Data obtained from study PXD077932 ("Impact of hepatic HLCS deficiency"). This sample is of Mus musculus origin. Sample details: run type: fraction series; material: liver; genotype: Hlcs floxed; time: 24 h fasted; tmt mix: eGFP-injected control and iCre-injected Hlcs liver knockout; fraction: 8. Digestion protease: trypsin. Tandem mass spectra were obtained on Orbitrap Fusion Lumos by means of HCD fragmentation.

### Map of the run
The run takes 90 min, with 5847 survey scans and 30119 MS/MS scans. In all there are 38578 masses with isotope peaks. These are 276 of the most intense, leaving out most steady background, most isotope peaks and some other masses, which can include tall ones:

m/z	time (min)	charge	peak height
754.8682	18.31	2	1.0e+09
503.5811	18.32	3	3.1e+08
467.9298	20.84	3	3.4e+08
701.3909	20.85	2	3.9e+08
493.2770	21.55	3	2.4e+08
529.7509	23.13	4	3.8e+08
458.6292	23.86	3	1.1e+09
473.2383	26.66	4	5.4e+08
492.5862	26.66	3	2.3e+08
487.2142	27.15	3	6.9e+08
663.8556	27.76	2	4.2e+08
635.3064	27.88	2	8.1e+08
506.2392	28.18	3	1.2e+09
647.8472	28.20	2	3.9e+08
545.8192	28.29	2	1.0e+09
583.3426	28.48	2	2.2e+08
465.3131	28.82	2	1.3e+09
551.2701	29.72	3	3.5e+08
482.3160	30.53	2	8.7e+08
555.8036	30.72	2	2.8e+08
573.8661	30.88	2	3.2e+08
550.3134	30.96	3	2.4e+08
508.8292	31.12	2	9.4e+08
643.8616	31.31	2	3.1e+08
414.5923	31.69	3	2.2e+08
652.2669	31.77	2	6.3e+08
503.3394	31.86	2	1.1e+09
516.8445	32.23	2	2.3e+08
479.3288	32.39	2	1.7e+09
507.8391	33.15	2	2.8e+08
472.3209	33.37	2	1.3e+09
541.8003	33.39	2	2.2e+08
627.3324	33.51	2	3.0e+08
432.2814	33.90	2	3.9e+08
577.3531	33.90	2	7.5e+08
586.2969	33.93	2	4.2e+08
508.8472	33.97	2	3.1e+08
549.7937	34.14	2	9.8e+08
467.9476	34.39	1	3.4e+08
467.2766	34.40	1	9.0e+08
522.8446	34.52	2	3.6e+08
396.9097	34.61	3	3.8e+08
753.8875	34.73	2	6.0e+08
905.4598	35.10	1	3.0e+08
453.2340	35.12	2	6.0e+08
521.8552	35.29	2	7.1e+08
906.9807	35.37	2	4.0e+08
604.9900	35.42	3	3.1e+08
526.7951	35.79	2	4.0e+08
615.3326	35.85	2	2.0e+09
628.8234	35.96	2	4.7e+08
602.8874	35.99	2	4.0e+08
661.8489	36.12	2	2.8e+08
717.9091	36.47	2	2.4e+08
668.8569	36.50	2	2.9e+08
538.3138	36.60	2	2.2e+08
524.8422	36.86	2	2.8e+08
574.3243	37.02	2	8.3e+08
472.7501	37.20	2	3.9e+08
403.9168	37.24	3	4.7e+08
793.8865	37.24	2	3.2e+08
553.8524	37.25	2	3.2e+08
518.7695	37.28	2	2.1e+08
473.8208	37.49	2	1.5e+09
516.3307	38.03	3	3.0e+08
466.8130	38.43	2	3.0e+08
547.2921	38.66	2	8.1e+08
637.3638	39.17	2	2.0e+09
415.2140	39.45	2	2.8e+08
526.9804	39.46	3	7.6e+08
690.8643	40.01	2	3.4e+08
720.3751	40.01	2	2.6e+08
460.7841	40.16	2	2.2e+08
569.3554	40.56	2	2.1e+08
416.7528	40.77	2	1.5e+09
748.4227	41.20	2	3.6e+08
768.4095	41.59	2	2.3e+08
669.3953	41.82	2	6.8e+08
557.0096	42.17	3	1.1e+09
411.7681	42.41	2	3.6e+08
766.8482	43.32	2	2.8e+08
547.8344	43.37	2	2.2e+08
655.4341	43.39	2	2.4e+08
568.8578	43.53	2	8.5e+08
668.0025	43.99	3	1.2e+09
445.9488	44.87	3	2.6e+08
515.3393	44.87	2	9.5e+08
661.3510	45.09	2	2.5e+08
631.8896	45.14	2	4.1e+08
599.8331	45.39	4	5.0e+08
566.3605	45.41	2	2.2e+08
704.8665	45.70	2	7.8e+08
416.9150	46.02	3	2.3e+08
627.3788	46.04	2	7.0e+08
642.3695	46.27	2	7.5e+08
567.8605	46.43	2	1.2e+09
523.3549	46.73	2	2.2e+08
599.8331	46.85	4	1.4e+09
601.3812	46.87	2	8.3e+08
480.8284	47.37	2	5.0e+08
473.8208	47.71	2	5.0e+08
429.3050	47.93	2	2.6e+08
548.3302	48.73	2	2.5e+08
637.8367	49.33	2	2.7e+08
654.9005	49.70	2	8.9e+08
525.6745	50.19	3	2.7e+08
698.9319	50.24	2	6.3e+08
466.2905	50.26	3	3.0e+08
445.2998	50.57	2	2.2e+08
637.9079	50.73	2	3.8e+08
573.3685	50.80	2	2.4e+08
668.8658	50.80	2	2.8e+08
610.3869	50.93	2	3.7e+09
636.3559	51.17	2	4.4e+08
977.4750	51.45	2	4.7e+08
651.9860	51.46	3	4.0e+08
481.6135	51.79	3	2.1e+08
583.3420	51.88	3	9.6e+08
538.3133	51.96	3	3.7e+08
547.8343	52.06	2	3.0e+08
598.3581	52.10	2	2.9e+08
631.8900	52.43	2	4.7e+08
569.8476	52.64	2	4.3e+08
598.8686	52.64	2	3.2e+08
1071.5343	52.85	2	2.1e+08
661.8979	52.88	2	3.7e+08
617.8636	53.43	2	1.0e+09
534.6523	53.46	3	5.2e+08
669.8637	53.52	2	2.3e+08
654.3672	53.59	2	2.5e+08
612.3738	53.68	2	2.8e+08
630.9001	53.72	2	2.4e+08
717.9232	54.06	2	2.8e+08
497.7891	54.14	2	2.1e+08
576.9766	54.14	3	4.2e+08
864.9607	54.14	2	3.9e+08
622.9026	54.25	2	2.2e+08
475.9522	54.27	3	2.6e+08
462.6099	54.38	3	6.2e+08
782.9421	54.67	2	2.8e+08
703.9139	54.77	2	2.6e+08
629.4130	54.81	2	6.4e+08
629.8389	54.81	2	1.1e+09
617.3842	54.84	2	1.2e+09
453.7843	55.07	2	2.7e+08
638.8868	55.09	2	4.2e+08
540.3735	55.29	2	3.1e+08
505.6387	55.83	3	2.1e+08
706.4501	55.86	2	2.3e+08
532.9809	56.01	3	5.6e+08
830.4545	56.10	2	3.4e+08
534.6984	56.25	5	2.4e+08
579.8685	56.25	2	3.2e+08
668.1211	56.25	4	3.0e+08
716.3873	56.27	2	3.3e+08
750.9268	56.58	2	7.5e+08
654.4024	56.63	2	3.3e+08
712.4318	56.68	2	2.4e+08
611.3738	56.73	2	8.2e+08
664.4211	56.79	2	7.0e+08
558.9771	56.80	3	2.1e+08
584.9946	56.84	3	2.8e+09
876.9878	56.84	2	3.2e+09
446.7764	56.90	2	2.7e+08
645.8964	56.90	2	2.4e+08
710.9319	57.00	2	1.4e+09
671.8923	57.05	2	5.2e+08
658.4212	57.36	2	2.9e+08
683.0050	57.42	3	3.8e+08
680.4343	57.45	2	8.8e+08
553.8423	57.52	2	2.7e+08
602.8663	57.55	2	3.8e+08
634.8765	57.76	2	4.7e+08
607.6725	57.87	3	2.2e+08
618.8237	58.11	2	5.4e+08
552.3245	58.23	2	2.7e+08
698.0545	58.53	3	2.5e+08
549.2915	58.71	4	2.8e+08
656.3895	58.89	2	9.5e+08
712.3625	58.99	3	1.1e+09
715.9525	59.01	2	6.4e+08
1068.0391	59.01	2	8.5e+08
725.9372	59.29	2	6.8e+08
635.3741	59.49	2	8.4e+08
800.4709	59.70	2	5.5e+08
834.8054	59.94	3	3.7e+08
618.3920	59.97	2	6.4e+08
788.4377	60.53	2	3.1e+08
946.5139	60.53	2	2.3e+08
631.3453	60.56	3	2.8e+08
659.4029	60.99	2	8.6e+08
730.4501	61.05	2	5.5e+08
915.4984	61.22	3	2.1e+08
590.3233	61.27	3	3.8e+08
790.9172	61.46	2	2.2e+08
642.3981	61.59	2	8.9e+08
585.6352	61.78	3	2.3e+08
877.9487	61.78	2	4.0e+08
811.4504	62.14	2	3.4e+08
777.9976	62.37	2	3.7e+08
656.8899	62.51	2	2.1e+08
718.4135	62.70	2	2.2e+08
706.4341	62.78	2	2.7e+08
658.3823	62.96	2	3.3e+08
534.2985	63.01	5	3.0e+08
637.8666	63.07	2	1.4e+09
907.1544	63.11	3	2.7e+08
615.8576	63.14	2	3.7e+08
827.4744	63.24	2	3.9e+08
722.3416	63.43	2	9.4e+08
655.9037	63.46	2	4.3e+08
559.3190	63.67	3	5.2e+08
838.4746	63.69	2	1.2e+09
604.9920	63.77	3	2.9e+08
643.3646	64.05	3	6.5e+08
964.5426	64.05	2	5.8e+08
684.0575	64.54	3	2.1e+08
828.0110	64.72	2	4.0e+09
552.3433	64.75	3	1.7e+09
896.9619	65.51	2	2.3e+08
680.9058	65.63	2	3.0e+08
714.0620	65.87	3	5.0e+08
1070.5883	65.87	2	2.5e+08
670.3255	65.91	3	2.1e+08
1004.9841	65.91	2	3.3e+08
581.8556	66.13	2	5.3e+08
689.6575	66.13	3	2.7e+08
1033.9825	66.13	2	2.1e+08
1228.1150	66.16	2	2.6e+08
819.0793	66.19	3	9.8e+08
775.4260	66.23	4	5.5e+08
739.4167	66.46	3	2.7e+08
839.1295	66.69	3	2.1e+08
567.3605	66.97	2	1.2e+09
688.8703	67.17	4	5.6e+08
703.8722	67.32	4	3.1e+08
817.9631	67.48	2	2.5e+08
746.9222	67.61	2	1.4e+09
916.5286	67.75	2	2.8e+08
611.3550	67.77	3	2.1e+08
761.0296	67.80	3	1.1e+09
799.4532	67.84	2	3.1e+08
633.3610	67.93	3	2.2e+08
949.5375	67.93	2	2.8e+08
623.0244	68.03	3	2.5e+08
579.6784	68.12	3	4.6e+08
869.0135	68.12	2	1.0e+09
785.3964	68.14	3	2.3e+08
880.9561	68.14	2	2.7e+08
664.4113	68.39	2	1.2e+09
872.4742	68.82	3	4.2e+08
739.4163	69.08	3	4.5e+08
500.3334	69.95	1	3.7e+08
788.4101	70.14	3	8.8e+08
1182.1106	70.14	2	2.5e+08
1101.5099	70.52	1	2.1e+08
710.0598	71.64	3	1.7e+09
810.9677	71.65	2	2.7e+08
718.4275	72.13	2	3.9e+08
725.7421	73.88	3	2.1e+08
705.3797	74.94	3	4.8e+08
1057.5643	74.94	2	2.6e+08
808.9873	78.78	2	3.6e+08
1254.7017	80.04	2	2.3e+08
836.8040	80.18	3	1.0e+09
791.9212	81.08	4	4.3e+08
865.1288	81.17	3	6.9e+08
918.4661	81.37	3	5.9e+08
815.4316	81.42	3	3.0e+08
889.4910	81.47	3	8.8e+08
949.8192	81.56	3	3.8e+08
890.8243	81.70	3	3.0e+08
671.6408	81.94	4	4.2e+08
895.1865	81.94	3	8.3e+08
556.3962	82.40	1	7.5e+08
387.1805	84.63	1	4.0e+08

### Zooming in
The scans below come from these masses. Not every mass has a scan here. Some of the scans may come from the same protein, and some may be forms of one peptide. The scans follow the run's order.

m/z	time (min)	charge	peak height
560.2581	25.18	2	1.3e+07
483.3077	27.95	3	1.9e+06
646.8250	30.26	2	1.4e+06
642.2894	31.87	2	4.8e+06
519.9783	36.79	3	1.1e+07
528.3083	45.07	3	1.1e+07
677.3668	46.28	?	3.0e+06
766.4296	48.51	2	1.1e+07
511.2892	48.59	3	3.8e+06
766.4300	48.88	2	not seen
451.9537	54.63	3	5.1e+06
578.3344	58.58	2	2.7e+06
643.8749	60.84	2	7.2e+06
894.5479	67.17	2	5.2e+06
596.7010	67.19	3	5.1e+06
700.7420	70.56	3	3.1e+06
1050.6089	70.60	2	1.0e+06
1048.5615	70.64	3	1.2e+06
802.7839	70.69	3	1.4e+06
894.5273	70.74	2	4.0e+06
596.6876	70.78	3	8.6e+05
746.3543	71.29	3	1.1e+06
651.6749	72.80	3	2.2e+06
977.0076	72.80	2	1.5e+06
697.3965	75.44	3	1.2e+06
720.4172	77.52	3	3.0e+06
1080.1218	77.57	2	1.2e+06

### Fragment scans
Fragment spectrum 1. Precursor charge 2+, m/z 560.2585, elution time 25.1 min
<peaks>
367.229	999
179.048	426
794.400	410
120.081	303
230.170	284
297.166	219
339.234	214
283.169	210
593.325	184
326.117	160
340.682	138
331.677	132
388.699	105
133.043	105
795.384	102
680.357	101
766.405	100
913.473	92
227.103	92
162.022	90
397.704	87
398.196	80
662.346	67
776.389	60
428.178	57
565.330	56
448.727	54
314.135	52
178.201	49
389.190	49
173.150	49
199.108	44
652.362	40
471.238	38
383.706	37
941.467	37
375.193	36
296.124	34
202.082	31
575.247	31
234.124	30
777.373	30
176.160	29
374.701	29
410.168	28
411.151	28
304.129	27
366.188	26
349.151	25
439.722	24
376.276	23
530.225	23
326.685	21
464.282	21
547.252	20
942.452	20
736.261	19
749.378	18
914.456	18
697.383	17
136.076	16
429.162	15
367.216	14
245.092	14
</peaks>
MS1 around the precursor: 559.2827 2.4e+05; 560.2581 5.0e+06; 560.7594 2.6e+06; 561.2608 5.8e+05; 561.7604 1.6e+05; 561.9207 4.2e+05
Interpreted peaks: 179.048 y(1), 326.117 y(2), 367.229 b(1), 464.282 b(2), 593.325 b(3), 680.357 b(4), 340.682 b(4)(2+), 794.400 b(5), 397.704 b(5)(2+), 941.467 b(6), 471.238 b(6)(2+), 736.261 y(6)-NH3, 662.346 b(4)-H2O, 331.677 b(4)-H2O(2+), 776.389 b(5)-H2O, 777.373 b(5)-NH3, 388.699 b(5)-H2O(2+), 389.190 b(5)-NH3(2+), 339.234 a(1), 565.330 a(3), 652.362 a(4), 766.405 a(5), 913.473 a(6), 199.108 internal PE-CO, 202.082 internal SN, 227.103 internal PE, 296.124 internal PES-H2O, 314.135 internal PES, 349.151 internal SNF, 428.178 internal PESN, 575.247 internal PESNF, 120.081 F immonium, 133.043 C(cam) immonium, 230.170 tag ion
Best candidate: [+229.1629]-HPESNFC[+57.0215] (secure)
Protein: Alcohol dehydrogenase 1 (Adh1, P00329)

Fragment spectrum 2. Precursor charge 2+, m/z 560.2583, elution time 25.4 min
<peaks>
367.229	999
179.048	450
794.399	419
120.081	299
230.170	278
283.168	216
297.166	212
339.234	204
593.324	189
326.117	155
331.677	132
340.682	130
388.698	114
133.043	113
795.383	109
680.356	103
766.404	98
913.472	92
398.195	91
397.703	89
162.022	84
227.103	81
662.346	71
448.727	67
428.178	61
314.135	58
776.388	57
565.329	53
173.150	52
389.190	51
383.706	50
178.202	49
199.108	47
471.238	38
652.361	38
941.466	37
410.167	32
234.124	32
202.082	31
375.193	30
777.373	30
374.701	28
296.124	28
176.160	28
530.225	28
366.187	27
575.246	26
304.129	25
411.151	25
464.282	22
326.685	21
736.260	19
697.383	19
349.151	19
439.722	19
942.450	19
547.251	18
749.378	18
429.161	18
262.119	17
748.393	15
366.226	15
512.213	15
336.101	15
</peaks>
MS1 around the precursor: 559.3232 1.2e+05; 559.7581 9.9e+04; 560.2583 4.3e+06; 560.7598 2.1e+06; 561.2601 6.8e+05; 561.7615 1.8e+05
The same precursor as scan 1 and at about the same time. Shared peaks include scan 1's b(4), b(4)(2+), b(5), b(5)(2+), b(6), b(6)(2+), y(1) and y(2).
Interpreted peaks: 179.048 y(1), 326.117 y(2), 367.229 b(1), 464.282 b(2), 593.324 b(3), 680.356 b(4), 340.682 b(4)(2+), 794.399 b(5), 397.703 b(5)(2+), 941.466 b(6), 471.238 b(6)(2+), 736.260 y(6)-NH3, 662.346 b(4)-H2O, 331.677 b(4)-H2O(2+), 776.388 b(5)-H2O, 777.373 b(5)-NH3, 388.698 b(5)-H2O(2+), 389.190 b(5)-NH3(2+), 339.234 a(1), 565.329 a(3), 652.361 a(4), 766.404 a(5), 913.472 a(6), 199.108 internal PE-CO, 202.082 internal SN, 227.103 internal PE, 234.124 internal NF-CO, 262.119 internal NF, 296.124 internal PES-H2O, 314.135 internal PES, 349.151 internal SNF, 428.178 internal PESN, 575.246 internal PESNF, 120.081 F immonium, 133.043 C(cam) immonium, 230.170 tag ion
Best candidate: [+229.1629]-HPESNFC[+57.0215] (secure)
Protein: Alcohol dehydrogenase 1 (Adh1, P00329)

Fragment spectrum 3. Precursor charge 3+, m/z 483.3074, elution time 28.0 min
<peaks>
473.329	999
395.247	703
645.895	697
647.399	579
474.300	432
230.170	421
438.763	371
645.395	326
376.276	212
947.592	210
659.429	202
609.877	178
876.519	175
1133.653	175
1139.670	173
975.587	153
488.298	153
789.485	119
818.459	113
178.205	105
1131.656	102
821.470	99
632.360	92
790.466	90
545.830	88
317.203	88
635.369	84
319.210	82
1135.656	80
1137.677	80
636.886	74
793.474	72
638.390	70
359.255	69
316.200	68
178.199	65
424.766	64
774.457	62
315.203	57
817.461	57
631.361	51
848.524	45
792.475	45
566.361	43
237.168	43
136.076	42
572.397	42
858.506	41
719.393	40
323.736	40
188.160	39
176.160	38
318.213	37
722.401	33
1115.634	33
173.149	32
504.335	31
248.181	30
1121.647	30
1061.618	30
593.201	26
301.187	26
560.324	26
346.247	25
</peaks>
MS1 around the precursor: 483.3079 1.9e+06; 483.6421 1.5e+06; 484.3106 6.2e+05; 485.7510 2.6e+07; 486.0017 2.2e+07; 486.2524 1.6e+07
Interpreted peaks: 376.276 y(1), 473.329 y(2), 237.168 y(2)(2+), 572.397 y(3), 659.429 y(4), 774.457 y(5), 566.361 y(6)(2+), 317.203 b(1), 789.485 b(3), 395.247 b(3)(2+), 876.519 b(4), 438.763 b(4)(2+), 975.587 b(5), 488.298 b(5)(2+), 858.506 b(4)-H2O, 848.524 a(4), 947.592 a(5), 560.324 internal K[+229.1629]DS, 230.170 tag ion
Best candidate: [+229.1629]-SK[+229.1629]DSVPK[+229.1629] (secure)
Protein: Alcohol dehydrogenase 1 (Adh1, P00329) (or a close relative)

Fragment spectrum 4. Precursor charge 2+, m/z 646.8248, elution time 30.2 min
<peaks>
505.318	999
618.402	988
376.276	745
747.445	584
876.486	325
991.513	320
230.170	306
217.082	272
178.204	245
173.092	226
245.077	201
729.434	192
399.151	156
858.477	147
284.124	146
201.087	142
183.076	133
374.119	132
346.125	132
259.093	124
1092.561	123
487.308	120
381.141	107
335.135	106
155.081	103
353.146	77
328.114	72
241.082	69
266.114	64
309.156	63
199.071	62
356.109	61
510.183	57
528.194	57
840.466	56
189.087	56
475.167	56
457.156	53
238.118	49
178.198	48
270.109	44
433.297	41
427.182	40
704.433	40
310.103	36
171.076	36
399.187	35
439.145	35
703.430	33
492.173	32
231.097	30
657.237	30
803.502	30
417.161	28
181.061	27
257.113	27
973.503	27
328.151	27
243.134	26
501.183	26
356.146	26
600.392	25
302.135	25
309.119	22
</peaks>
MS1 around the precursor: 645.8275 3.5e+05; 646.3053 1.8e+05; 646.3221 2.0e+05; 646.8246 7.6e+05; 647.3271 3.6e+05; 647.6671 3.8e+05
Interpreted peaks: 376.276 y(1), 505.318 y(2), 618.402 y(3), 747.445 y(4), 876.486 y(5), 991.513 y(6), 1092.561 y(7), 201.087 b(2), 302.135 b(3), 417.161 b(4), 487.308 y(2)-H2O, 600.392 y(3)-H2O, 729.434 y(4)-H2O, 858.477 y(5)-H2O, 973.503 y(6)-H2O, 183.076 b(2)-H2O, 284.124 b(3)-H2O, 399.151 b(4)-H2O, 528.194 b(5)-H2O, 657.237 b(6)-H2O, 173.092 a(2), 189.087 internal TD-CO, 199.071 internal TD-H2O, 217.082 internal TD, 231.097 internal EE-CO, 241.082 internal EE-H2O, 243.134 internal EL, 245.077 internal DE, 259.093 internal EE, 328.114 internal TDE-H2O, 346.125 internal TDE, 356.109 internal DEE-H2O, 374.119 internal DEE, 475.167 internal TDEE, 230.170 tag ion
Best candidate: EATDEELEK[+229.1629] (secure)
Protein: Cullin-4B (Cul4b, A2A432)

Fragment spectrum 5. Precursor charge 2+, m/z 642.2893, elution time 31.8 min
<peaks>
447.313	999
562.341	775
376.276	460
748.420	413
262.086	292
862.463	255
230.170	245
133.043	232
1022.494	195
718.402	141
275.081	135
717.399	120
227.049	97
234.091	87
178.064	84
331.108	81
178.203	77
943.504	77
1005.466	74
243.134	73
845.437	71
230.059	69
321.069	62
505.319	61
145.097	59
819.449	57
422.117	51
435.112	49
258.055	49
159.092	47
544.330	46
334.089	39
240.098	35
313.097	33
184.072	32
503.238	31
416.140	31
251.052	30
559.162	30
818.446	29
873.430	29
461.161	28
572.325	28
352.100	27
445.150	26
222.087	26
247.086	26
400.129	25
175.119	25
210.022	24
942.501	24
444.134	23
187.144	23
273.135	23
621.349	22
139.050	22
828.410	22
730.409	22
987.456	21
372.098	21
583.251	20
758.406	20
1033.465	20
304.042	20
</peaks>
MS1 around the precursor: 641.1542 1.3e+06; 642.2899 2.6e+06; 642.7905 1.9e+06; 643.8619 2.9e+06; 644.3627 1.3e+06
Interpreted peaks: 376.276 y(1), 447.313 y(2), 562.341 y(3), 748.420 y(4), 862.463 y(5), 1022.494 y(6), 262.086 b(2), 422.117 b(3), 544.330 y(3)-H2O, 730.409 y(4)-H2O, 845.437 y(5)-NH3, 1005.466 y(6)-NH3, 503.238 y(6)-NH3(2+), 583.251 y(7)-NH3(2+), 234.091 a(2), 247.086 internal C[+57.0215]N-CO, 275.081 internal C[+57.0215]N, 321.069 internal C[+57.0215]C[+57.0215], 435.112 internal C[+57.0215]C[+57.0215]N, 461.161 internal C[+57.0215]NW, 133.043 C(cam) immonium, 159.092 W immonium, 230.170 tag ion
Best candidate: TC[+57.0215]C[+57.0215]NWDAK[+229.1629] (secure)
Protein: Putative helicase MOV-10 (Mov10, P23249)

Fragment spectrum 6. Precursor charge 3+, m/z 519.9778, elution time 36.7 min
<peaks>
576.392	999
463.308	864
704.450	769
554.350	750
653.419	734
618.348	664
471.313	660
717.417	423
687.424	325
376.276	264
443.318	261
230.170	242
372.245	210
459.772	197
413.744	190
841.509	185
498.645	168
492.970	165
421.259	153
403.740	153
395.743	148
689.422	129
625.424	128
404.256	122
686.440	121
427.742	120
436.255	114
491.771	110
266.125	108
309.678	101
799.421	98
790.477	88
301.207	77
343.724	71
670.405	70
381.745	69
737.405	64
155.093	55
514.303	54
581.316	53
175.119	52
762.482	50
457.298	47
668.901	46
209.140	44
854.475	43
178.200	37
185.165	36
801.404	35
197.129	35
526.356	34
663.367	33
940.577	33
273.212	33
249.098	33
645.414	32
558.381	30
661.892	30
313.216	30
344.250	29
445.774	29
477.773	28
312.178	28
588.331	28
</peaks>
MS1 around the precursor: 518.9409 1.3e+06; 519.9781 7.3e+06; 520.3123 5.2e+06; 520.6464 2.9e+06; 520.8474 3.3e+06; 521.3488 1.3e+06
Interpreted peaks: 376.276 y(1), 463.308 y(2), 576.392 y(3), 704.450 y(4), 841.509 y(5), 421.259 y(5)(2+), 940.577 y(6), 301.207 b(1), 372.245 b(2), 471.313 b(3), 618.348 b(4), 717.417 b(5), 854.475 b(6), 427.742 b(6)(2+), 491.771 b(7)(2+), 558.381 y(3)-H2O, 686.440 y(4)-H2O, 687.424 y(4)-NH3, 343.724 y(4)-H2O(2+), 554.350 b(4)-CH4SO, 653.419 b(5)-CH4SO, 790.477 b(6)-CH4SO, 273.212 a(1), 344.250 a(2), 443.318 a(3), 689.422 a(5), 498.645 precursor-CH4SO(3+), 514.303 precursor-NH3(3+), 266.125 internal HQ, 230.170 tag ion
Best candidate: [+229.1629]-AAVM[+15.9949]VHQLSK[+229.1629] (secure)
Protein: Catenin beta-1 (Ctnnb1, Q02248)

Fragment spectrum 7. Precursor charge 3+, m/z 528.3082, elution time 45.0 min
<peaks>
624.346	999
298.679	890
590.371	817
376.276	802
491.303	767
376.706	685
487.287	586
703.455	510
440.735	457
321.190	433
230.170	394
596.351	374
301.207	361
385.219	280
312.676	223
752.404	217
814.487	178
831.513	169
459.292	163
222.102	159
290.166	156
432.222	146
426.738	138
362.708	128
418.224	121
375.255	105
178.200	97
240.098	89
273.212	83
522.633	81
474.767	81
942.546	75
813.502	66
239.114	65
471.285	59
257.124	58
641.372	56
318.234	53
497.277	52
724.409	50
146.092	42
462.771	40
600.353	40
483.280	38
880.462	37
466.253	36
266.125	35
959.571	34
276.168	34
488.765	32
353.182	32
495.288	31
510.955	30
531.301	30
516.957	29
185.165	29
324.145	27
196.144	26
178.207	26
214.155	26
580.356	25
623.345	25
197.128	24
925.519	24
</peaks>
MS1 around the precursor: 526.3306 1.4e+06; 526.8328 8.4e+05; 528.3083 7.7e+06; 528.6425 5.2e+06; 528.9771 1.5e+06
Interpreted peaks: 376.276 y(1), 491.303 y(2), 590.371 y(3), 703.455 y(4), 831.513 y(5), 959.571 y(6), 301.207 b(1), 487.287 b(2), 624.346 b(3), 312.676 b(3)(2+), 752.404 b(4), 376.706 b(4)(2+), 880.462 b(5), 440.735 b(5)(2+), 497.277 b(6)(2+), 813.502 y(5)-H2O, 814.487 y(5)-NH3, 942.546 y(6)-NH3, 471.285 y(6)-H2O(2+), 432.222 b(5)-NH3(2+), 488.765 b(6)-NH3(2+), 273.212 a(1), 459.292 a(2), 596.351 a(3), 724.409 a(4), 522.633 precursor-NH3(3+), 257.124 internal QQ, 266.125 internal HQ, 324.145 internal WH, 230.170 tag ion
Best candidate: [+229.1629]-AWHQQLVDK[+229.1629] (secure)
Protein: Thymidine phosphorylase (Tymp, Q99N42)

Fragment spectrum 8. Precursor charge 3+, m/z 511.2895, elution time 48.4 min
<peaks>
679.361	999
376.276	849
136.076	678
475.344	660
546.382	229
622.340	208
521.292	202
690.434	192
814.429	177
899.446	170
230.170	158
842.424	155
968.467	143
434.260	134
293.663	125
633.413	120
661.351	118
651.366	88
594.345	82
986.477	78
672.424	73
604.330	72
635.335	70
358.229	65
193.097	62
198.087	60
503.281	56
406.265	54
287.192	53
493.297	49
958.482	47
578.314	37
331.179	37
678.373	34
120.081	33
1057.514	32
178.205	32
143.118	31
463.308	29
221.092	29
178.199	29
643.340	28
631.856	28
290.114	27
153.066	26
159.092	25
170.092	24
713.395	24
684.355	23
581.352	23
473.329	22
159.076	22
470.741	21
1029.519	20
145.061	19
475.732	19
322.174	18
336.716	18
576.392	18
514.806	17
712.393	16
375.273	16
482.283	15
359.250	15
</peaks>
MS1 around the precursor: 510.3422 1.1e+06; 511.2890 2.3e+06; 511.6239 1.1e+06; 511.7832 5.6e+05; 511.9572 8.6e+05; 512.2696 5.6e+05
Interpreted peaks: 376.276 y(1), 475.344 y(2), 546.382 y(3), 633.413 y(4), 690.434 y(5), 287.192 b(1), 434.260 b(2), 521.292 b(3), 622.340 b(4), 679.361 b(5), 842.424 b(6), 899.446 b(7), 986.477 b(8), 1057.514 b(9), 359.250 y(1)-NH3, 672.424 y(5)-H2O, 336.716 y(5)-H2O(2+), 503.281 b(3)-H2O, 604.330 b(4)-H2O, 661.351 b(5)-H2O, 968.467 b(8)-H2O, 406.265 a(2), 493.297 a(3), 594.345 a(4), 651.366 a(5), 814.429 a(6), 958.482 a(8), 1029.519 a(9), 145.061 internal GS, 159.076 internal TG, 193.097 internal GY-CO, 221.092 internal GY, 120.081 F immonium, 136.076 Y immonium, 230.170 tag ion
Best candidate: [+229.1629]-GFSTGYGSAVK[+229.1629] (secure)
Protein: Alcohol dehydrogenase 1 (Adh1, P00329)

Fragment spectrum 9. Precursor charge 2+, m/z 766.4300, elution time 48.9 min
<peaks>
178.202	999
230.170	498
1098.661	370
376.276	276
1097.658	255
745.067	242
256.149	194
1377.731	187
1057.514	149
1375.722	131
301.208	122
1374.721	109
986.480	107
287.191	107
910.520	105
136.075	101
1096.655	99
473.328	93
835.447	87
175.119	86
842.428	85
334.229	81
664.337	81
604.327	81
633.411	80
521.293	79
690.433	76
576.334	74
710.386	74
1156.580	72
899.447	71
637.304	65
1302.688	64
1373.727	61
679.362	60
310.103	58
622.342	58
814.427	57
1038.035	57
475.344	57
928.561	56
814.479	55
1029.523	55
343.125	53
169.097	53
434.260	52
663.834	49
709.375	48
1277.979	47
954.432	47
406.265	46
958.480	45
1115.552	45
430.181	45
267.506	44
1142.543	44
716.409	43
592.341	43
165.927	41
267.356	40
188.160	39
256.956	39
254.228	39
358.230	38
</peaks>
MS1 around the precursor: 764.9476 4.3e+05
The same neutral mass as scan 8, in a different charge state and at about the same time. Recurring here: that scan's b(6), b(7), b(8), b(9), y(1), y(2), y(4) and y(5).
Interpreted peaks: 376.276 y(1), 475.344 y(2), 633.411 y(4), 690.433 y(5), 910.520 y(7), 287.191 b(1), 434.260 b(2), 521.293 b(3), 622.342 b(4), 679.362 b(5), 842.428 b(6), 899.447 b(7), 986.480 b(8), 1057.514 b(9), 1156.580 b(10), 604.327 b(4)-H2O, 406.265 a(2), 814.427 a(6), 958.480 a(8), 1029.523 a(9), 136.075 Y immonium, 230.170 tag ion
Best candidate: [+229.1629]-GFSTGYGSAVK[+229.1629] (secure)
Protein: Alcohol dehydrogenase 1 (Adh1, P00329)

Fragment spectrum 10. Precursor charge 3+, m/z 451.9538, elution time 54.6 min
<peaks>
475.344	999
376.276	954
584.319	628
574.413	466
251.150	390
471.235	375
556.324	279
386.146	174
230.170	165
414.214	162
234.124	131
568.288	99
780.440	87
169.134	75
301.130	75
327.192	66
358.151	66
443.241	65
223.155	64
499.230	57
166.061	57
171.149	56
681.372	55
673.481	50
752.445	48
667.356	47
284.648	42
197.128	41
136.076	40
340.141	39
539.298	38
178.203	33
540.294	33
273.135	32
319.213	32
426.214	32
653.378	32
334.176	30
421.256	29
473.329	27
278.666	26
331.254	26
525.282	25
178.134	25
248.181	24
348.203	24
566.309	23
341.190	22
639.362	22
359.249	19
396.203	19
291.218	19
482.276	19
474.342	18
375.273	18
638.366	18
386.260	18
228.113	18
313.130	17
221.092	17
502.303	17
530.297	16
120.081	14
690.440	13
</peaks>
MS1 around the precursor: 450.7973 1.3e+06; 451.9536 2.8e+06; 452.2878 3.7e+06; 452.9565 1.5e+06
Interpreted peaks: 376.276 y(1), 475.344 y(2), 574.413 y(3), 673.481 y(4), 251.150 b(2), 414.214 b(3), 471.235 b(4), 584.319 b(5), 681.372 b(6), 341.190 b(6)(2+), 780.440 b(7), 359.249 y(1)-NH3, 396.203 b(3)-H2O, 566.309 b(5)-H2O, 223.155 a(2), 443.241 a(4), 556.324 a(5), 653.378 a(6), 752.445 a(7), 169.134 internal PV-CO, 197.128 internal PV, 221.092 internal YG, 273.135 internal HY-CO, 301.130 internal HY, 334.176 internal YGL, 358.151 internal HYG, 136.076 Y immonium, 230.170 tag ion
Best candidate: LHYGLPVVVK[+229.1629] (secure)
Protein: Catenin beta-1 (Ctnnb1, Q02248)

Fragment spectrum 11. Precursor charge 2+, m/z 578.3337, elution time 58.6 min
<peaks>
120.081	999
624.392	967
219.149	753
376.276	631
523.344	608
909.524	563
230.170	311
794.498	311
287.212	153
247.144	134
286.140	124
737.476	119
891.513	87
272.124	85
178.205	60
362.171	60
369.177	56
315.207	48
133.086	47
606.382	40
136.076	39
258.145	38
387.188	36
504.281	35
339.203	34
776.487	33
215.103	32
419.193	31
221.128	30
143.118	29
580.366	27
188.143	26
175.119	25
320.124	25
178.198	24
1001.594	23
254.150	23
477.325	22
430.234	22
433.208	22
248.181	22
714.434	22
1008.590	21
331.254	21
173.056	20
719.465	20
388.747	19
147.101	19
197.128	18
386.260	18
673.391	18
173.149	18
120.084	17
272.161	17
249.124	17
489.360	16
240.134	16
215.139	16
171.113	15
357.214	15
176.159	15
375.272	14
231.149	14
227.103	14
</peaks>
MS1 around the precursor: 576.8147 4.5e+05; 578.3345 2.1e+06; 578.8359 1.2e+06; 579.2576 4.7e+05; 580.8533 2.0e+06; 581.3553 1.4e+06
Interpreted peaks: 376.276 y(1), 523.344 y(2), 624.392 y(3), 737.476 y(4), 794.498 y(5), 909.524 y(6), 1008.590 y(7), 247.144 b(2), 362.171 b(3), 419.193 b(4), 606.382 y(3)-H2O, 719.465 y(4)-H2O, 776.487 y(5)-H2O, 388.747 y(5)-H2O(2+), 891.513 y(6)-H2O, 219.149 a(2), 143.118 internal GL-CO, 171.113 internal GL, 173.056 internal DG, 197.128 internal LT-H2O, 215.103 internal VD, 215.139 internal LT, 221.128 internal TF-CO, 249.124 internal TF, 254.150 internal GLT-H2O, 272.124 internal VDG, 272.161 internal GLT, 286.140 internal DGL, 387.188 internal DGLT, 120.081 F immonium, 230.170 tag ion
Best candidate: FVDGLTFK[+229.1629] (secure)
Protein: Putative helicase MOV-10 (Mov10, P23249)

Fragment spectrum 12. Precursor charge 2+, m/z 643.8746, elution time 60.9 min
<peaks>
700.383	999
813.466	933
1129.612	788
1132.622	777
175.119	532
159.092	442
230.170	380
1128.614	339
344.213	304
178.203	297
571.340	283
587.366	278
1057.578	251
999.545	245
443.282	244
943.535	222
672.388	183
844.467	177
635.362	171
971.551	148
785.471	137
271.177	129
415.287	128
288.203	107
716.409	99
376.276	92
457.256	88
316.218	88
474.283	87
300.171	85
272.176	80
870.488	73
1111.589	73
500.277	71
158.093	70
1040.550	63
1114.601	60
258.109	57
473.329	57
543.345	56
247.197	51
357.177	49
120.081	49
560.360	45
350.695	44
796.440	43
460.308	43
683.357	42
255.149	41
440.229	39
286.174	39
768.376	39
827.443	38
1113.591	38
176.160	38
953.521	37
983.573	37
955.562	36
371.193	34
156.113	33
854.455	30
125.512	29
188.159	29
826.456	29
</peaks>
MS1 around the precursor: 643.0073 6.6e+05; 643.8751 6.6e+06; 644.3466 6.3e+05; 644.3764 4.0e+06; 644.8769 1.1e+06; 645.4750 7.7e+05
Interpreted peaks: 175.119 y(1), 288.203 y(2), 474.283 y(3), 587.366 y(4), 716.409 y(5), 844.467 y(6), 943.535 y(7), 344.213 b(1), 443.282 b(2), 571.340 b(3), 700.383 b(4), 813.466 b(5), 999.545 b(6), 158.093 y(1)-NH3, 271.177 y(2)-NH3, 457.256 y(3)-NH3, 826.456 y(6)-H2O, 827.443 y(6)-NH3, 683.357 b(4)-NH3, 796.440 b(5)-NH3, 316.218 a(1), 415.287 a(2), 543.345 a(3), 672.388 a(4), 785.471 a(5), 971.551 a(6), 635.362 precursor-NH3(2+), 258.109 internal QE, 272.176 internal LW-CO, 300.171 internal LW, 357.177 internal VQE, 371.193 internal QEL, 159.092 W immonium, 230.170 tag ion
Best candidate: [+229.1629]-NVQELWLR (secure)
Protein: Enoyl-CoA delta isomerase 1, mitochondrial (Eci1, P42125)

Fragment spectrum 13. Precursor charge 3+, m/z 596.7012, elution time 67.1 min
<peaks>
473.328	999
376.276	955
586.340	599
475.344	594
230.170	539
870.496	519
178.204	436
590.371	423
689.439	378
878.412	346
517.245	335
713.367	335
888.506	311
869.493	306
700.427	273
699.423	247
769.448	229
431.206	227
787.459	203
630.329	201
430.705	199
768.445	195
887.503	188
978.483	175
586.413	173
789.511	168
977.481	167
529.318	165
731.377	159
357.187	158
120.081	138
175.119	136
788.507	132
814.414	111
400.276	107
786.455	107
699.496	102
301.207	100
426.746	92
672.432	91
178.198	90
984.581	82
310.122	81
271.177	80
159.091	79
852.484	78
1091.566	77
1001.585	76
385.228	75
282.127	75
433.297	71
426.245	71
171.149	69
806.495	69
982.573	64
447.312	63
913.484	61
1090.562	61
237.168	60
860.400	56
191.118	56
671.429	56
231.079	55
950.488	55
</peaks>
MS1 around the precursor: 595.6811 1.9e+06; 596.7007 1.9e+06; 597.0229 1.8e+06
Interpreted peaks: 376.276 y(1), 475.344 y(2), 590.371 y(3), 689.439 y(4), 788.507 y(5), 301.207 b(1), 400.276 b(2), 529.318 b(3), 586.340 b(4), 699.423 b(5), 786.455 b(6), 887.503 b(7), 671.429 y(4)-H2O, 768.445 b(6)-H2O, 869.493 b(7)-H2O, 982.573 b(8)-H2O, 230.170 tag ion
Best candidate: [+229.1629]-AVEGLSTLVVDVK[+229.1629] (secure)
Protein: Thymidine phosphorylase (Tymp, Q99N42)
Further peaks fit a co-eluting peptide: [+229.1629]-GDDITM[+15.9949]VLILPK[+229.1629]/3 at m/z 597.02, with 473.328 y(2), 517.245 b(3), 586.413 y(3), 630.329 b(4), 699.496 y(4), 731.377 b(5), 878.412 b(6), 977.481 b(7), 1090.562 b(8)

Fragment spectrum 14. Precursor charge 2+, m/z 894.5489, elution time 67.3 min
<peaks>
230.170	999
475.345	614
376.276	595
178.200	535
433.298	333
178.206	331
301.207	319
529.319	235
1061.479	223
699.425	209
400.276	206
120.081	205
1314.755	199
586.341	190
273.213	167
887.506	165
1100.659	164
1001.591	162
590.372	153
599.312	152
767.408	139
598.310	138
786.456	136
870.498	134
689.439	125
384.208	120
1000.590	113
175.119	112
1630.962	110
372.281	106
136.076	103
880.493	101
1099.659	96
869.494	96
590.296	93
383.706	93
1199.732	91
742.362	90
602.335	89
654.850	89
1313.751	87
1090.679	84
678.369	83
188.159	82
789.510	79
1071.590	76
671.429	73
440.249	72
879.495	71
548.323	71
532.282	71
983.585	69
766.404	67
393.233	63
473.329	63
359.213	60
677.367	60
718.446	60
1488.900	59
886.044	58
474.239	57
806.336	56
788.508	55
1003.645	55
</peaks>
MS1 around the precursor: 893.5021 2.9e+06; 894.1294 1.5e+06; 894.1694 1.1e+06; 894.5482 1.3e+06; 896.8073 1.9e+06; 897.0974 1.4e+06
The same neutral mass as scan 13, in a different charge state and at about the same time. Shared peaks include scan 13's b(5), b(6), b(7), y(1), y(2), y(3), y(4) and y(5).
Interpreted peaks: 376.276 y(1), 475.345 y(2), 590.372 y(3), 689.439 y(4), 788.508 y(5), 301.207 b(1), 400.276 b(2), 529.319 b(3), 586.341 b(4), 699.425 b(5), 786.456 b(6), 887.506 b(7), 1000.590 b(8), 1099.659 b(9), 1313.751 b(11), 671.429 y(4)-H2O, 869.494 b(7)-H2O, 273.213 a(1), 372.281 a(2), 230.170 tag ion
Best candidate: [+229.1629]-AVEGLSTLVVDVK[+229.1629] (secure)
Protein: Thymidine phosphorylase (Tymp, Q99N42)

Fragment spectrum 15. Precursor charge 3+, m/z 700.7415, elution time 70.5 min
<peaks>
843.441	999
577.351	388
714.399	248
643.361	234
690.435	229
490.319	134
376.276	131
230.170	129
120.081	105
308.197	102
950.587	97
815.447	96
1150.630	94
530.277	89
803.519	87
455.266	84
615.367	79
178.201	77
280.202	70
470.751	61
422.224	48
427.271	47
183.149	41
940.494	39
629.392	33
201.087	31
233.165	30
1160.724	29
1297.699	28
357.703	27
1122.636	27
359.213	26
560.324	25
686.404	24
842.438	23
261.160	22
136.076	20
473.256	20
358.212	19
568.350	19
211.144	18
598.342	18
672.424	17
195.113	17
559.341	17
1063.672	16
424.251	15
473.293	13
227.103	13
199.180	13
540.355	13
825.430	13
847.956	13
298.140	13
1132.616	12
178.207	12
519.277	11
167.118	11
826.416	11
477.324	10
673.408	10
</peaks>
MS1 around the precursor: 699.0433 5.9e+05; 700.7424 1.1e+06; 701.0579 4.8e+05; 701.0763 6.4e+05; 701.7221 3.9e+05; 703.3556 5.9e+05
Interpreted peaks: 376.276 y(1), 490.319 y(2), 577.351 y(3), 690.435 y(4), 803.519 y(5), 950.587 y(6), 1063.672 y(7), 1160.724 y(8), 629.392 y(9)(2+), 359.213 b(1), 473.256 b(2), 530.277 b(3), 643.361 b(4), 714.399 b(5), 843.441 b(6), 940.494 b(7), 1150.630 b(9), 1297.699 b(10), 473.293 y(2)-NH3, 559.341 y(3)-H2O, 560.324 y(3)-NH3, 672.424 y(4)-H2O, 673.408 y(4)-NH3, 825.430 b(6)-H2O, 826.416 b(6)-NH3, 1132.616 b(9)-H2O, 615.367 a(4), 686.404 a(5), 815.447 a(6), 1122.636 a(9), 167.118 internal PP-CO, 183.149 internal PI-CO, 195.113 internal PP, 201.087 internal AE, 211.144 internal PI, 227.103 internal EP, 233.165 internal IF-CO, 261.160 internal IF, 298.140 internal AEP, 308.197 internal PPI, 358.212 internal PIF, 455.266 internal PPIF, 568.350 internal PPIFL, 120.081 F immonium, 230.170 tag ion
Best candidate: [+229.1629]-ENGIAEPPIFLLSNK[+229.1629] (favoured); [+229.1629]-ENGIAEPPIFLISNK[+229.1629] (outside chance)
These differ only by I and L, which have the same mass.
Protein: Interferon-inducible GTPase 1 (Iigp1, Q9QZ85)

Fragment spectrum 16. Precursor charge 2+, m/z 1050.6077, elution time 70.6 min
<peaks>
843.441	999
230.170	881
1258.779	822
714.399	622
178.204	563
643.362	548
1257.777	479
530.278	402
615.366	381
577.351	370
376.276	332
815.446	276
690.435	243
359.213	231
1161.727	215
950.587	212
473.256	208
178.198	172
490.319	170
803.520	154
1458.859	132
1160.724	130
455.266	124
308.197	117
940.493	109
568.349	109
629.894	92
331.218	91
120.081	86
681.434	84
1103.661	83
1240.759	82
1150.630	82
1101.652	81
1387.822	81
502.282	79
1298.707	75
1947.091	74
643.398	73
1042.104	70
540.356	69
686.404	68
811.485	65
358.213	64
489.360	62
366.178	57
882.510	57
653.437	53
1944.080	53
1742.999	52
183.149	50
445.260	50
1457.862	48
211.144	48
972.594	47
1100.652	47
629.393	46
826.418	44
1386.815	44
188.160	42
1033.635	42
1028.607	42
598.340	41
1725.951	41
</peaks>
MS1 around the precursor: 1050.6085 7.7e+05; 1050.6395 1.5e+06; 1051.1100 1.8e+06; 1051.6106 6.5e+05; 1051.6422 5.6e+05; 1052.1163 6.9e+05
Interpreted peaks: 376.276 y(1), 490.319 y(2), 577.351 y(3), 690.435 y(4), 803.520 y(5), 950.587 y(6), 1160.724 y(8), 1257.777 y(9), 629.393 y(9)(2+), 1386.815 y(10), 1457.862 y(11), 359.213 b(1), 473.256 b(2), 530.278 b(3), 643.362 b(4), 714.399 b(5), 843.441 b(6), 940.493 b(7), 1150.630 b(9), 1240.759 y(9)-NH3, 826.418 b(6)-NH3, 331.218 a(1), 445.260 a(2), 502.282 a(3), 615.366 a(4), 686.404 a(5), 815.446 a(6), 1042.104 precursor-NH3(2+), 183.149 internal PI-CO, 211.144 internal PI, 308.197 internal PPI, 358.213 internal PIF, 455.266 internal PPIF, 568.349 internal PPIFL, 681.434 internal PPIFLL, 120.081 F immonium, 230.170 tag ion
Best candidate: [+229.1629]-ENGIAEPPIFLLSNK[+229.1629] (favoured); [+229.1629]-ENGIAEPPIFLISNK[+229.1629] (outside chance)
These differ only by I and L, which have the same mass.
Protein: Interferon-inducible GTPase 1 (Iigp1, Q9QZ85)

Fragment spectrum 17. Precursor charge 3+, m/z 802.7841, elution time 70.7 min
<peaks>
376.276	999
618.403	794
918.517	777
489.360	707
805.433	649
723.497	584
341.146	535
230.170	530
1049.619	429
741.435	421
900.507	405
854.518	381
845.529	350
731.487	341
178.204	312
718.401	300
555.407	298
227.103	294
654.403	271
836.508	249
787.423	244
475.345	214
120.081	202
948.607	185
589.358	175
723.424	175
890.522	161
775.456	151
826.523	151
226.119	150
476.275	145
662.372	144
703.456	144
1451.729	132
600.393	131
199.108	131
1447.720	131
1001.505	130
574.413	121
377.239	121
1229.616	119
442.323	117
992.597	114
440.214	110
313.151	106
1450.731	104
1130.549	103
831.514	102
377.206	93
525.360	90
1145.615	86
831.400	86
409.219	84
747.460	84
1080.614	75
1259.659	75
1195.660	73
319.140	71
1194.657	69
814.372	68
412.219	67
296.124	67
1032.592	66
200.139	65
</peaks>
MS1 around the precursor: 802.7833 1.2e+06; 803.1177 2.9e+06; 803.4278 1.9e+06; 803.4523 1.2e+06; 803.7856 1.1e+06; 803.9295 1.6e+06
Interpreted peaks: 376.276 y(1), 489.360 y(2), 618.403 y(3), 731.487 y(4), 845.529 y(5), 992.597 y(6), 1049.619 y(7), 377.206 b(1), 476.275 b(2), 589.358 b(3), 718.401 b(4), 805.433 b(5), 918.517 b(6), 600.393 y(3)-H2O, 1032.592 y(7)-NH3, 525.360 b(3)-CH4SO, 654.403 b(4)-CH4SO, 741.435 b(5)-CH4SO, 787.423 b(5)-H2O, 854.518 b(6)-CH4SO, 900.507 b(6)-H2O, 1080.614 b(8)-CH4SO, 1194.657 b(9)-CH4SO, 890.522 a(6), 199.108 internal PE-CO, 227.103 internal PE, 319.140 internal GFN, 341.146 internal PEN, 440.214 internal PENV, 120.081 F immonium, 230.170 tag ion, 1195.660 b(9)-CH4SO+i
Best candidate: [+229.1629]-M[+15.9949]VLESLPENVGFNIEIK[+229.1629] (secure)
Protein: Glycerophosphocholine phosphodiesterase GPCPD1 (Gpcpd1, Q8C0L9)

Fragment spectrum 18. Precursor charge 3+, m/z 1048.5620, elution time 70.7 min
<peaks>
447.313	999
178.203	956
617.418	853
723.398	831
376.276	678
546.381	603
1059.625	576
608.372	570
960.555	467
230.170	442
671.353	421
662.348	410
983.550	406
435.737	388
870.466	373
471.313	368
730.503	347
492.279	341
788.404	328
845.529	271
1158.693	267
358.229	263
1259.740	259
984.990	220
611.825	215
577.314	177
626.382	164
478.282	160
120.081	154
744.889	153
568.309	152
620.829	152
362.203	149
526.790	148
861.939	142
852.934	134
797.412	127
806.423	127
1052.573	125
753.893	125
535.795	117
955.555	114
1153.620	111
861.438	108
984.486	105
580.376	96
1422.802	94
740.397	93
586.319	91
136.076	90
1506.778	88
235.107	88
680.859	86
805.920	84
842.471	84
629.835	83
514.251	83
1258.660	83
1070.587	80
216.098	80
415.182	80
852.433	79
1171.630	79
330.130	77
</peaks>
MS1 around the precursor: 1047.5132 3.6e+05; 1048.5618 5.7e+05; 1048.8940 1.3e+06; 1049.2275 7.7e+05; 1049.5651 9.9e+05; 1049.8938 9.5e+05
Interpreted peaks: 376.276 y(1), 447.313 y(2), 546.381 y(3), 617.418 y(4), 730.503 y(5), 845.529 y(6), 960.555 y(7), 1059.625 y(8), 1158.693 y(9), 1259.740 y(10), 1422.802 y(11), 358.229 b(1), 471.313 b(2), 608.372 b(3), 723.398 b(4), 362.203 b(4)(2+), 870.466 b(5), 435.737 b(5)(2+), 983.550 b(6), 492.279 b(6)(2+), 1070.587 b(7), 535.795 b(7)(2+), 1171.630 b(8), 586.319 b(8)(2+), 1258.660 b(9), 629.835 b(9)(2+), 1506.778 b(11), 753.893 b(11)(2+), 797.412 b(12)(2+), 861.438 b(13)(2+), 1052.573 b(7)-H2O, 526.790 b(7)-H2O(2+), 1153.620 b(8)-H2O, 577.314 b(8)-H2O(2+), 620.829 b(9)-H2O(2+), 671.353 b(10)-H2O(2+), 744.889 b(11)-H2O(2+), 788.404 b(12)-H2O(2+), 852.433 b(13)-H2O(2+), 984.486 b(15)-H2O(2+), 580.376 a(3), 842.471 a(5), 955.555 a(6), 216.098 internal SQ, 235.107 internal FS, 330.130 internal VDD, 415.182 internal DDIA, 120.081 F immonium, 136.076 Y immonium, 230.170 tag ion, 852.934 b(13)-H2O(2+)+i, 861.939 b(13)(2+)+i, 984.990 b(15)-H2O(2+)+i
Best candidate: [+229.1629]-QIHN[+0.9840]FISTSTFSQYTVVDDIAVAK[+229.1629] (secure)
Protein: Alcohol dehydrogenase 1 (Adh1, P00329)

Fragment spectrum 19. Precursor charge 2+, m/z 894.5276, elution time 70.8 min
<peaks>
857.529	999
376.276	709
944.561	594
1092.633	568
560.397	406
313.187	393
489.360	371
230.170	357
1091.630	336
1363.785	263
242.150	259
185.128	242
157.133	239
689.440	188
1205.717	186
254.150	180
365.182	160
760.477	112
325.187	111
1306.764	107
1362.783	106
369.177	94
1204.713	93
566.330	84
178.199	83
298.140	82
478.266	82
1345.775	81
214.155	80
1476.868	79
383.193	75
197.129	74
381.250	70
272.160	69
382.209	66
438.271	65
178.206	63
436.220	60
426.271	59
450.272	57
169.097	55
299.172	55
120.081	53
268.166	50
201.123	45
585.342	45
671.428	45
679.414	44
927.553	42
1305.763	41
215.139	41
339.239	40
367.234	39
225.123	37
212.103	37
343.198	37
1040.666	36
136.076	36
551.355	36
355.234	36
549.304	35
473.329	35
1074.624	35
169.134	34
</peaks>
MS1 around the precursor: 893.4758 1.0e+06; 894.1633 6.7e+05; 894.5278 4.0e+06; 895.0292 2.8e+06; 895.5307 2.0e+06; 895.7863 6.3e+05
Interpreted peaks: 376.276 y(1), 489.360 y(2), 560.397 y(3), 689.440 y(4), 760.477 y(5), 857.529 y(6), 944.561 y(7), 1091.630 y(8), 1204.713 y(9), 1305.763 y(10), 1362.783 y(11), 185.128 b(2), 313.187 b(3), 426.271 b(4), 671.428 y(4)-H2O, 566.330 b(6)-H2O, 679.414 b(7)-H2O, 157.133 a(2), 169.097 internal PA, 197.129 internal TL-H2O, 214.155 internal LQ-CO, 215.139 internal TL, 242.150 internal LQ, 254.150 internal LGT-H2O, 272.160 internal LGT, 298.140 internal PAE, 299.172 internal QLG, 355.234 internal LQL, 369.177 internal PAEA, 120.081 F immonium, 230.170 tag ion
Best candidate: ALQLGTLFSPAEALK[+229.1629] (secure)
Protein: Enoyl-CoA delta isomerase 1, mitochondrial (Eci1, P42125)

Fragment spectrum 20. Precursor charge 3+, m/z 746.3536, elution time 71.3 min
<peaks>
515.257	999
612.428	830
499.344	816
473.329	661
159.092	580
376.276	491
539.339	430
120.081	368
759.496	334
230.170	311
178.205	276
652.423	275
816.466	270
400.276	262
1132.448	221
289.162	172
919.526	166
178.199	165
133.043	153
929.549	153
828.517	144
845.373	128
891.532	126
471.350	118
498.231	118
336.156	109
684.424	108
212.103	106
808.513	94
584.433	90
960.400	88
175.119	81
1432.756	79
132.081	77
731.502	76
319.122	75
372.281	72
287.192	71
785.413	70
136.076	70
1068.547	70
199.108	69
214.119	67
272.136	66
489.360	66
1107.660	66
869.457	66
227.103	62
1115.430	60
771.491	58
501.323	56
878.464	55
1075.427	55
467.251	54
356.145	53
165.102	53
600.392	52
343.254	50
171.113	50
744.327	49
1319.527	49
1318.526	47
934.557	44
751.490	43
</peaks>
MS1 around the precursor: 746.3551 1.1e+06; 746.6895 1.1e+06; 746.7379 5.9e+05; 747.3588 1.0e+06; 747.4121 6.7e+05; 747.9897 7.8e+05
Interpreted peaks: 175.119 y(1), 289.162 y(2), 515.257 y(4), 744.327 y(6), 845.373 y(7), 960.400 y(8), 1075.427 y(9), 1132.448 y(10), 1318.526 y(11), 287.192 b(1), 400.276 b(2), 499.344 b(3), 612.428 b(4), 759.496 b(5), 919.526 b(6), 272.136 y(2)-NH3, 498.231 y(4)-NH3, 1115.430 y(10)-NH3, 372.281 a(2), 471.350 a(3), 584.433 a(4), 731.502 a(5), 891.532 a(6), 199.108 internal PE-CO, 227.103 internal PE, 120.081 F immonium, 133.043 C(cam) immonium, 159.092 W immonium, 230.170 tag ion, 1319.527 y(11)+i
Best candidate: [+229.1629]-GLVIFC[+57.0215]WGDDTNDPENR (secure)
Protein: Glycerophosphocholine phosphodiesterase GPCPD1 (Gpcpd1, Q8C0L9)

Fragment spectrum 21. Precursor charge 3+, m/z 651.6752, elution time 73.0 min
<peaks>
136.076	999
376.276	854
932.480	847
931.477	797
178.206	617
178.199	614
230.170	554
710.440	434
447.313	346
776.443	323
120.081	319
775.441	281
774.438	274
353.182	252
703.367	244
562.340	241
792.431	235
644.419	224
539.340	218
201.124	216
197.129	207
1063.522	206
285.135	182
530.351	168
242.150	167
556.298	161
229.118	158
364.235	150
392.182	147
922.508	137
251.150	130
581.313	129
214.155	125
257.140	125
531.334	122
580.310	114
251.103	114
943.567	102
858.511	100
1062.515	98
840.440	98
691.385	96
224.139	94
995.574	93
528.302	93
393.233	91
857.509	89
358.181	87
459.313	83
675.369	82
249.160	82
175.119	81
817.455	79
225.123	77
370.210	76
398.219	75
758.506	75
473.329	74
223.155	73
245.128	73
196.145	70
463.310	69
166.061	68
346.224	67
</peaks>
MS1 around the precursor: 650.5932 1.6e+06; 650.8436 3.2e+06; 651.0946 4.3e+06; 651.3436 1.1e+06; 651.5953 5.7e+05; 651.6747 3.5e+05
Interpreted peaks: 376.276 y(1), 447.313 y(2), 562.340 y(3), 691.385 y(4), 792.431 y(5), 393.233 b(1), 556.298 b(2), 703.367 b(3), 931.477 b(5), 1062.515 b(6), 528.302 a(2), 675.369 a(3), 120.081 F immonium, 136.076 Y immonium, 230.170 tag ion, 932.480 b(5)+i
Best candidate: [+229.1629]-YYFLDMVTEDAK[+229.1629] (secure)
Protein: Interferon-inducible GTPase 1 (Iigp1, Q9QZ85)

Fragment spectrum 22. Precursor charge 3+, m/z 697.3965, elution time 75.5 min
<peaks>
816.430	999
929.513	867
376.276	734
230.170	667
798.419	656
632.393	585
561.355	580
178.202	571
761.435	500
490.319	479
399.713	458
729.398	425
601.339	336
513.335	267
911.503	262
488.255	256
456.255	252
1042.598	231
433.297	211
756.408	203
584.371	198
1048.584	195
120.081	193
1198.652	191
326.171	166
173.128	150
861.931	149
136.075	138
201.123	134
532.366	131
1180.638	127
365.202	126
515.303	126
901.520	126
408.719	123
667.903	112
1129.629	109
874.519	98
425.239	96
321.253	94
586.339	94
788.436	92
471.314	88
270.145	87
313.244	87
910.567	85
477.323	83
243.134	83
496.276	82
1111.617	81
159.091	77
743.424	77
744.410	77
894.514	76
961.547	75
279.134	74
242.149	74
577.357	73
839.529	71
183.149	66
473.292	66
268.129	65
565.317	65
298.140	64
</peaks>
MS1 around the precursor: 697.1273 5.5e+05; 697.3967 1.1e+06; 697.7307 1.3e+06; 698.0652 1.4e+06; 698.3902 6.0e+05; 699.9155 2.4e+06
Interpreted peaks: 376.276 y(1), 490.319 y(2), 561.355 y(3), 632.393 y(4), 761.435 y(5), 874.519 y(6), 961.547 y(7), 1048.584 y(8), 488.255 b(2), 601.339 b(3), 729.398 b(4), 816.430 b(5), 929.513 b(6), 1042.598 b(7), 1129.629 b(8), 473.292 y(2)-NH3, 743.424 y(5)-H2O, 744.410 y(5)-NH3, 798.419 b(5)-H2O, 911.503 b(6)-H2O, 1111.617 b(8)-H2O, 1198.652 b(9)-H2O, 788.436 a(5), 901.520 a(6), 173.128 internal SL-CO, 201.123 internal SL, 242.149 internal LQ, 243.134 internal EL, 230.170 tag ion
Best candidate: [+229.1629]-EELQSLISSLEAANK[+229.1629] (secure)
Protein: COMM domain-containing protein 8 (Commd8, Q9CZG3)

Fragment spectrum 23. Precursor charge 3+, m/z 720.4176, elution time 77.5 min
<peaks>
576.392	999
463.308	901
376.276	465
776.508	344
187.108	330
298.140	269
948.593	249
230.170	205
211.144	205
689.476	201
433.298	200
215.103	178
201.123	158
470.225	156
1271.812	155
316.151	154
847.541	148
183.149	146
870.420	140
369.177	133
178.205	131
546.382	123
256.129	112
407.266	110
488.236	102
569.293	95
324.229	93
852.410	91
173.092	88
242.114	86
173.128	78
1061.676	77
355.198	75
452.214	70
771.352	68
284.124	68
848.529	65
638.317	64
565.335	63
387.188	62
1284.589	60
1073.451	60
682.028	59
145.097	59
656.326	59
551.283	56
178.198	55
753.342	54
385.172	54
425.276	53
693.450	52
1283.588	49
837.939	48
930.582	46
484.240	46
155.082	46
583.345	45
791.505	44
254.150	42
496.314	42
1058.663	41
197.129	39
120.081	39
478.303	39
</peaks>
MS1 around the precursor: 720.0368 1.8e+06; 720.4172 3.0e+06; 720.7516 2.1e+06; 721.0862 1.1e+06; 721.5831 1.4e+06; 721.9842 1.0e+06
Interpreted peaks: 376.276 y(1), 463.308 y(2), 576.392 y(3), 689.476 y(4), 776.508 y(5), 847.541 y(6), 948.593 y(7), 1061.676 y(8), 1271.812 y(10), 215.103 b(2), 316.151 b(3), 387.188 b(4), 488.236 b(5), 930.582 y(7)-H2O, 298.140 b(3)-H2O, 369.177 b(4)-H2O, 470.225 b(5)-H2O, 569.293 b(6)-H2O, 771.352 b(8)-H2O, 870.420 b(9)-H2O, 187.108 a(2), 145.097 internal TA-CO, 155.082 internal TA-H2O, 173.092 internal TA, 173.128 internal VT-CO, 183.149 internal PL-CO, 197.129 internal VP, 201.123 internal VT, 211.144 internal PL, 324.229 internal PLI, 425.276 internal PLIT, 496.314 internal PLITA, 583.345 internal PLITAS, 230.170 tag ion
Best candidate: DVTATVDSVPLITASILSK[+229.1629] (secure)
Protein: Thymidine phosphorylase (Tymp, Q99N42)

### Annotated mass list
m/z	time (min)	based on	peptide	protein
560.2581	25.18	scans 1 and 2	[+229.1629]-HPESNFC[+57.0215]	Adh1
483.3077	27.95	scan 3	[+229.1629]-SK[+229.1629]DSVPK[+229.1629]	Adh1 (or a close relative)
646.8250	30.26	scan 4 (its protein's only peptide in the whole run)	EATDEELEK[+229.1629]	Cul4b (rests on one peptide)
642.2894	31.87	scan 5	TC[+57.0215]C[+57.0215]NWDAK[+229.1629]	Mov10
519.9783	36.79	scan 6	[+229.1629]-AAVM[+15.9949]VHQLSK[+229.1629]	Ctnnb1
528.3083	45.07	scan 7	[+229.1629]-AWHQQLVDK[+229.1629]	Tymp
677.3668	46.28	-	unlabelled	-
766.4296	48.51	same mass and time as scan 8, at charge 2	[+229.1629]-GFSTGYGSAVK[+229.1629]	Adh1
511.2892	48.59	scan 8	[+229.1629]-GFSTGYGSAVK[+229.1629]	Adh1
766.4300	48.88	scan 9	[+229.1629]-GFSTGYGSAVK[+229.1629]	Adh1
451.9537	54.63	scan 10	LHYGLPVVVK[+229.1629]	Ctnnb1
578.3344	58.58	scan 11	FVDGLTFK[+229.1629]	Mov10
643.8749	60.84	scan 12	[+229.1629]-NVQELWLR	Eci1
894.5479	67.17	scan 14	[+229.1629]-AVEGLSTLVVDVK[+229.1629]	Tymp
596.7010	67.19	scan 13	[+229.1629]-AVEGLSTLVVDVK[+229.1629]	Tymp
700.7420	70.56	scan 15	[+229.1629]-ENGIAEPPIFLLSNK[+229.1629] (I or L uncertain)	Iigp1
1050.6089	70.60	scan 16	[+229.1629]-ENGIAEPPIFLLSNK[+229.1629] (I or L uncertain)	Iigp1
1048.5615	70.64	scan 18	[+229.1629]-QIHN[+0.9840]FISTSTFSQYTVVDDIAVAK[+229.1629]	Adh1
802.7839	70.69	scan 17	[+229.1629]-M[+15.9949]VLESLPENVGFNIEIK[+229.1629]	Gpcpd1
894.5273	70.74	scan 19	ALQLGTLFSPAEALK[+229.1629]	Eci1
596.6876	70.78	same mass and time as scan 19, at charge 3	ALQLGTLFSPAEALK[+229.1629]	Eci1
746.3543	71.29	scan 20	[+229.1629]-GLVIFC[+57.0215]WGDDTNDPENR	Gpcpd1
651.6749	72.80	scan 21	[+229.1629]-YYFLDMVTEDAK[+229.1629]	Iigp1
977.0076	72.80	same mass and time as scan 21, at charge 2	[+229.1629]-YYFLDMVTEDAK[+229.1629]	Iigp1
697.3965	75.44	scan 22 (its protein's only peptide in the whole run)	[+229.1629]-EELQSLISSLEAANK[+229.1629]	Commd8 (rests on one peptide)
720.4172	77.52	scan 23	DVTATVDSVPLITASILSK[+229.1629]	Tymp
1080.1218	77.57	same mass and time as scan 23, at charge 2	DVTATVDSVPLITASILSK[+229.1629]	Tymp

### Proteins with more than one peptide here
- Scans 1, 2, 3, 8, 9 and 18: 4 peptides of Alcohol dehydrogenase 1 (Adh1, P00329). These scans cover residues 106-112, 137-160, 176-186 and 325-331 of its 375 residues. 1 of the peptides could also come from a close relative.
- Scans 5 and 11: 2 peptides of Putative helicase MOV-10 (Mov10, P23249). These scans cover residues 438-445 and 595-602 of its 1004 residues.
- Scans 6 and 10: 2 peptides of Catenin beta-1 (Ctnnb1, Q02248). These scans cover residues 171-180 and 487-496 of its 781 residues.
- Scans 7, 13, 14 and 23: 3 peptides of Thymidine phosphorylase (Tymp, Q99N42). These scans cover residues 93-101, 189-207 and 209-221 of its 471 residues.
- Scans 12 and 19: 2 peptides of Enoyl-CoA delta isomerase 1, mitochondrial (Eci1, P42125). These scans cover residues 114-121 and 192-206 of its 289 residues.
- Scans 15, 16 and 21: 2 peptides of Interferon-inducible GTPase 1 (Iigp1, Q9QZ85). These scans cover residues 219-233 and 392-403 of its 413 residues.
- Scans 17 and 20: 2 peptides of Glycerophosphocholine phosphodiesterase GPCPD1 (Gpcpd1, Q8C0L9). These scans cover residues 446-462 and 582-598 of its 675 residues.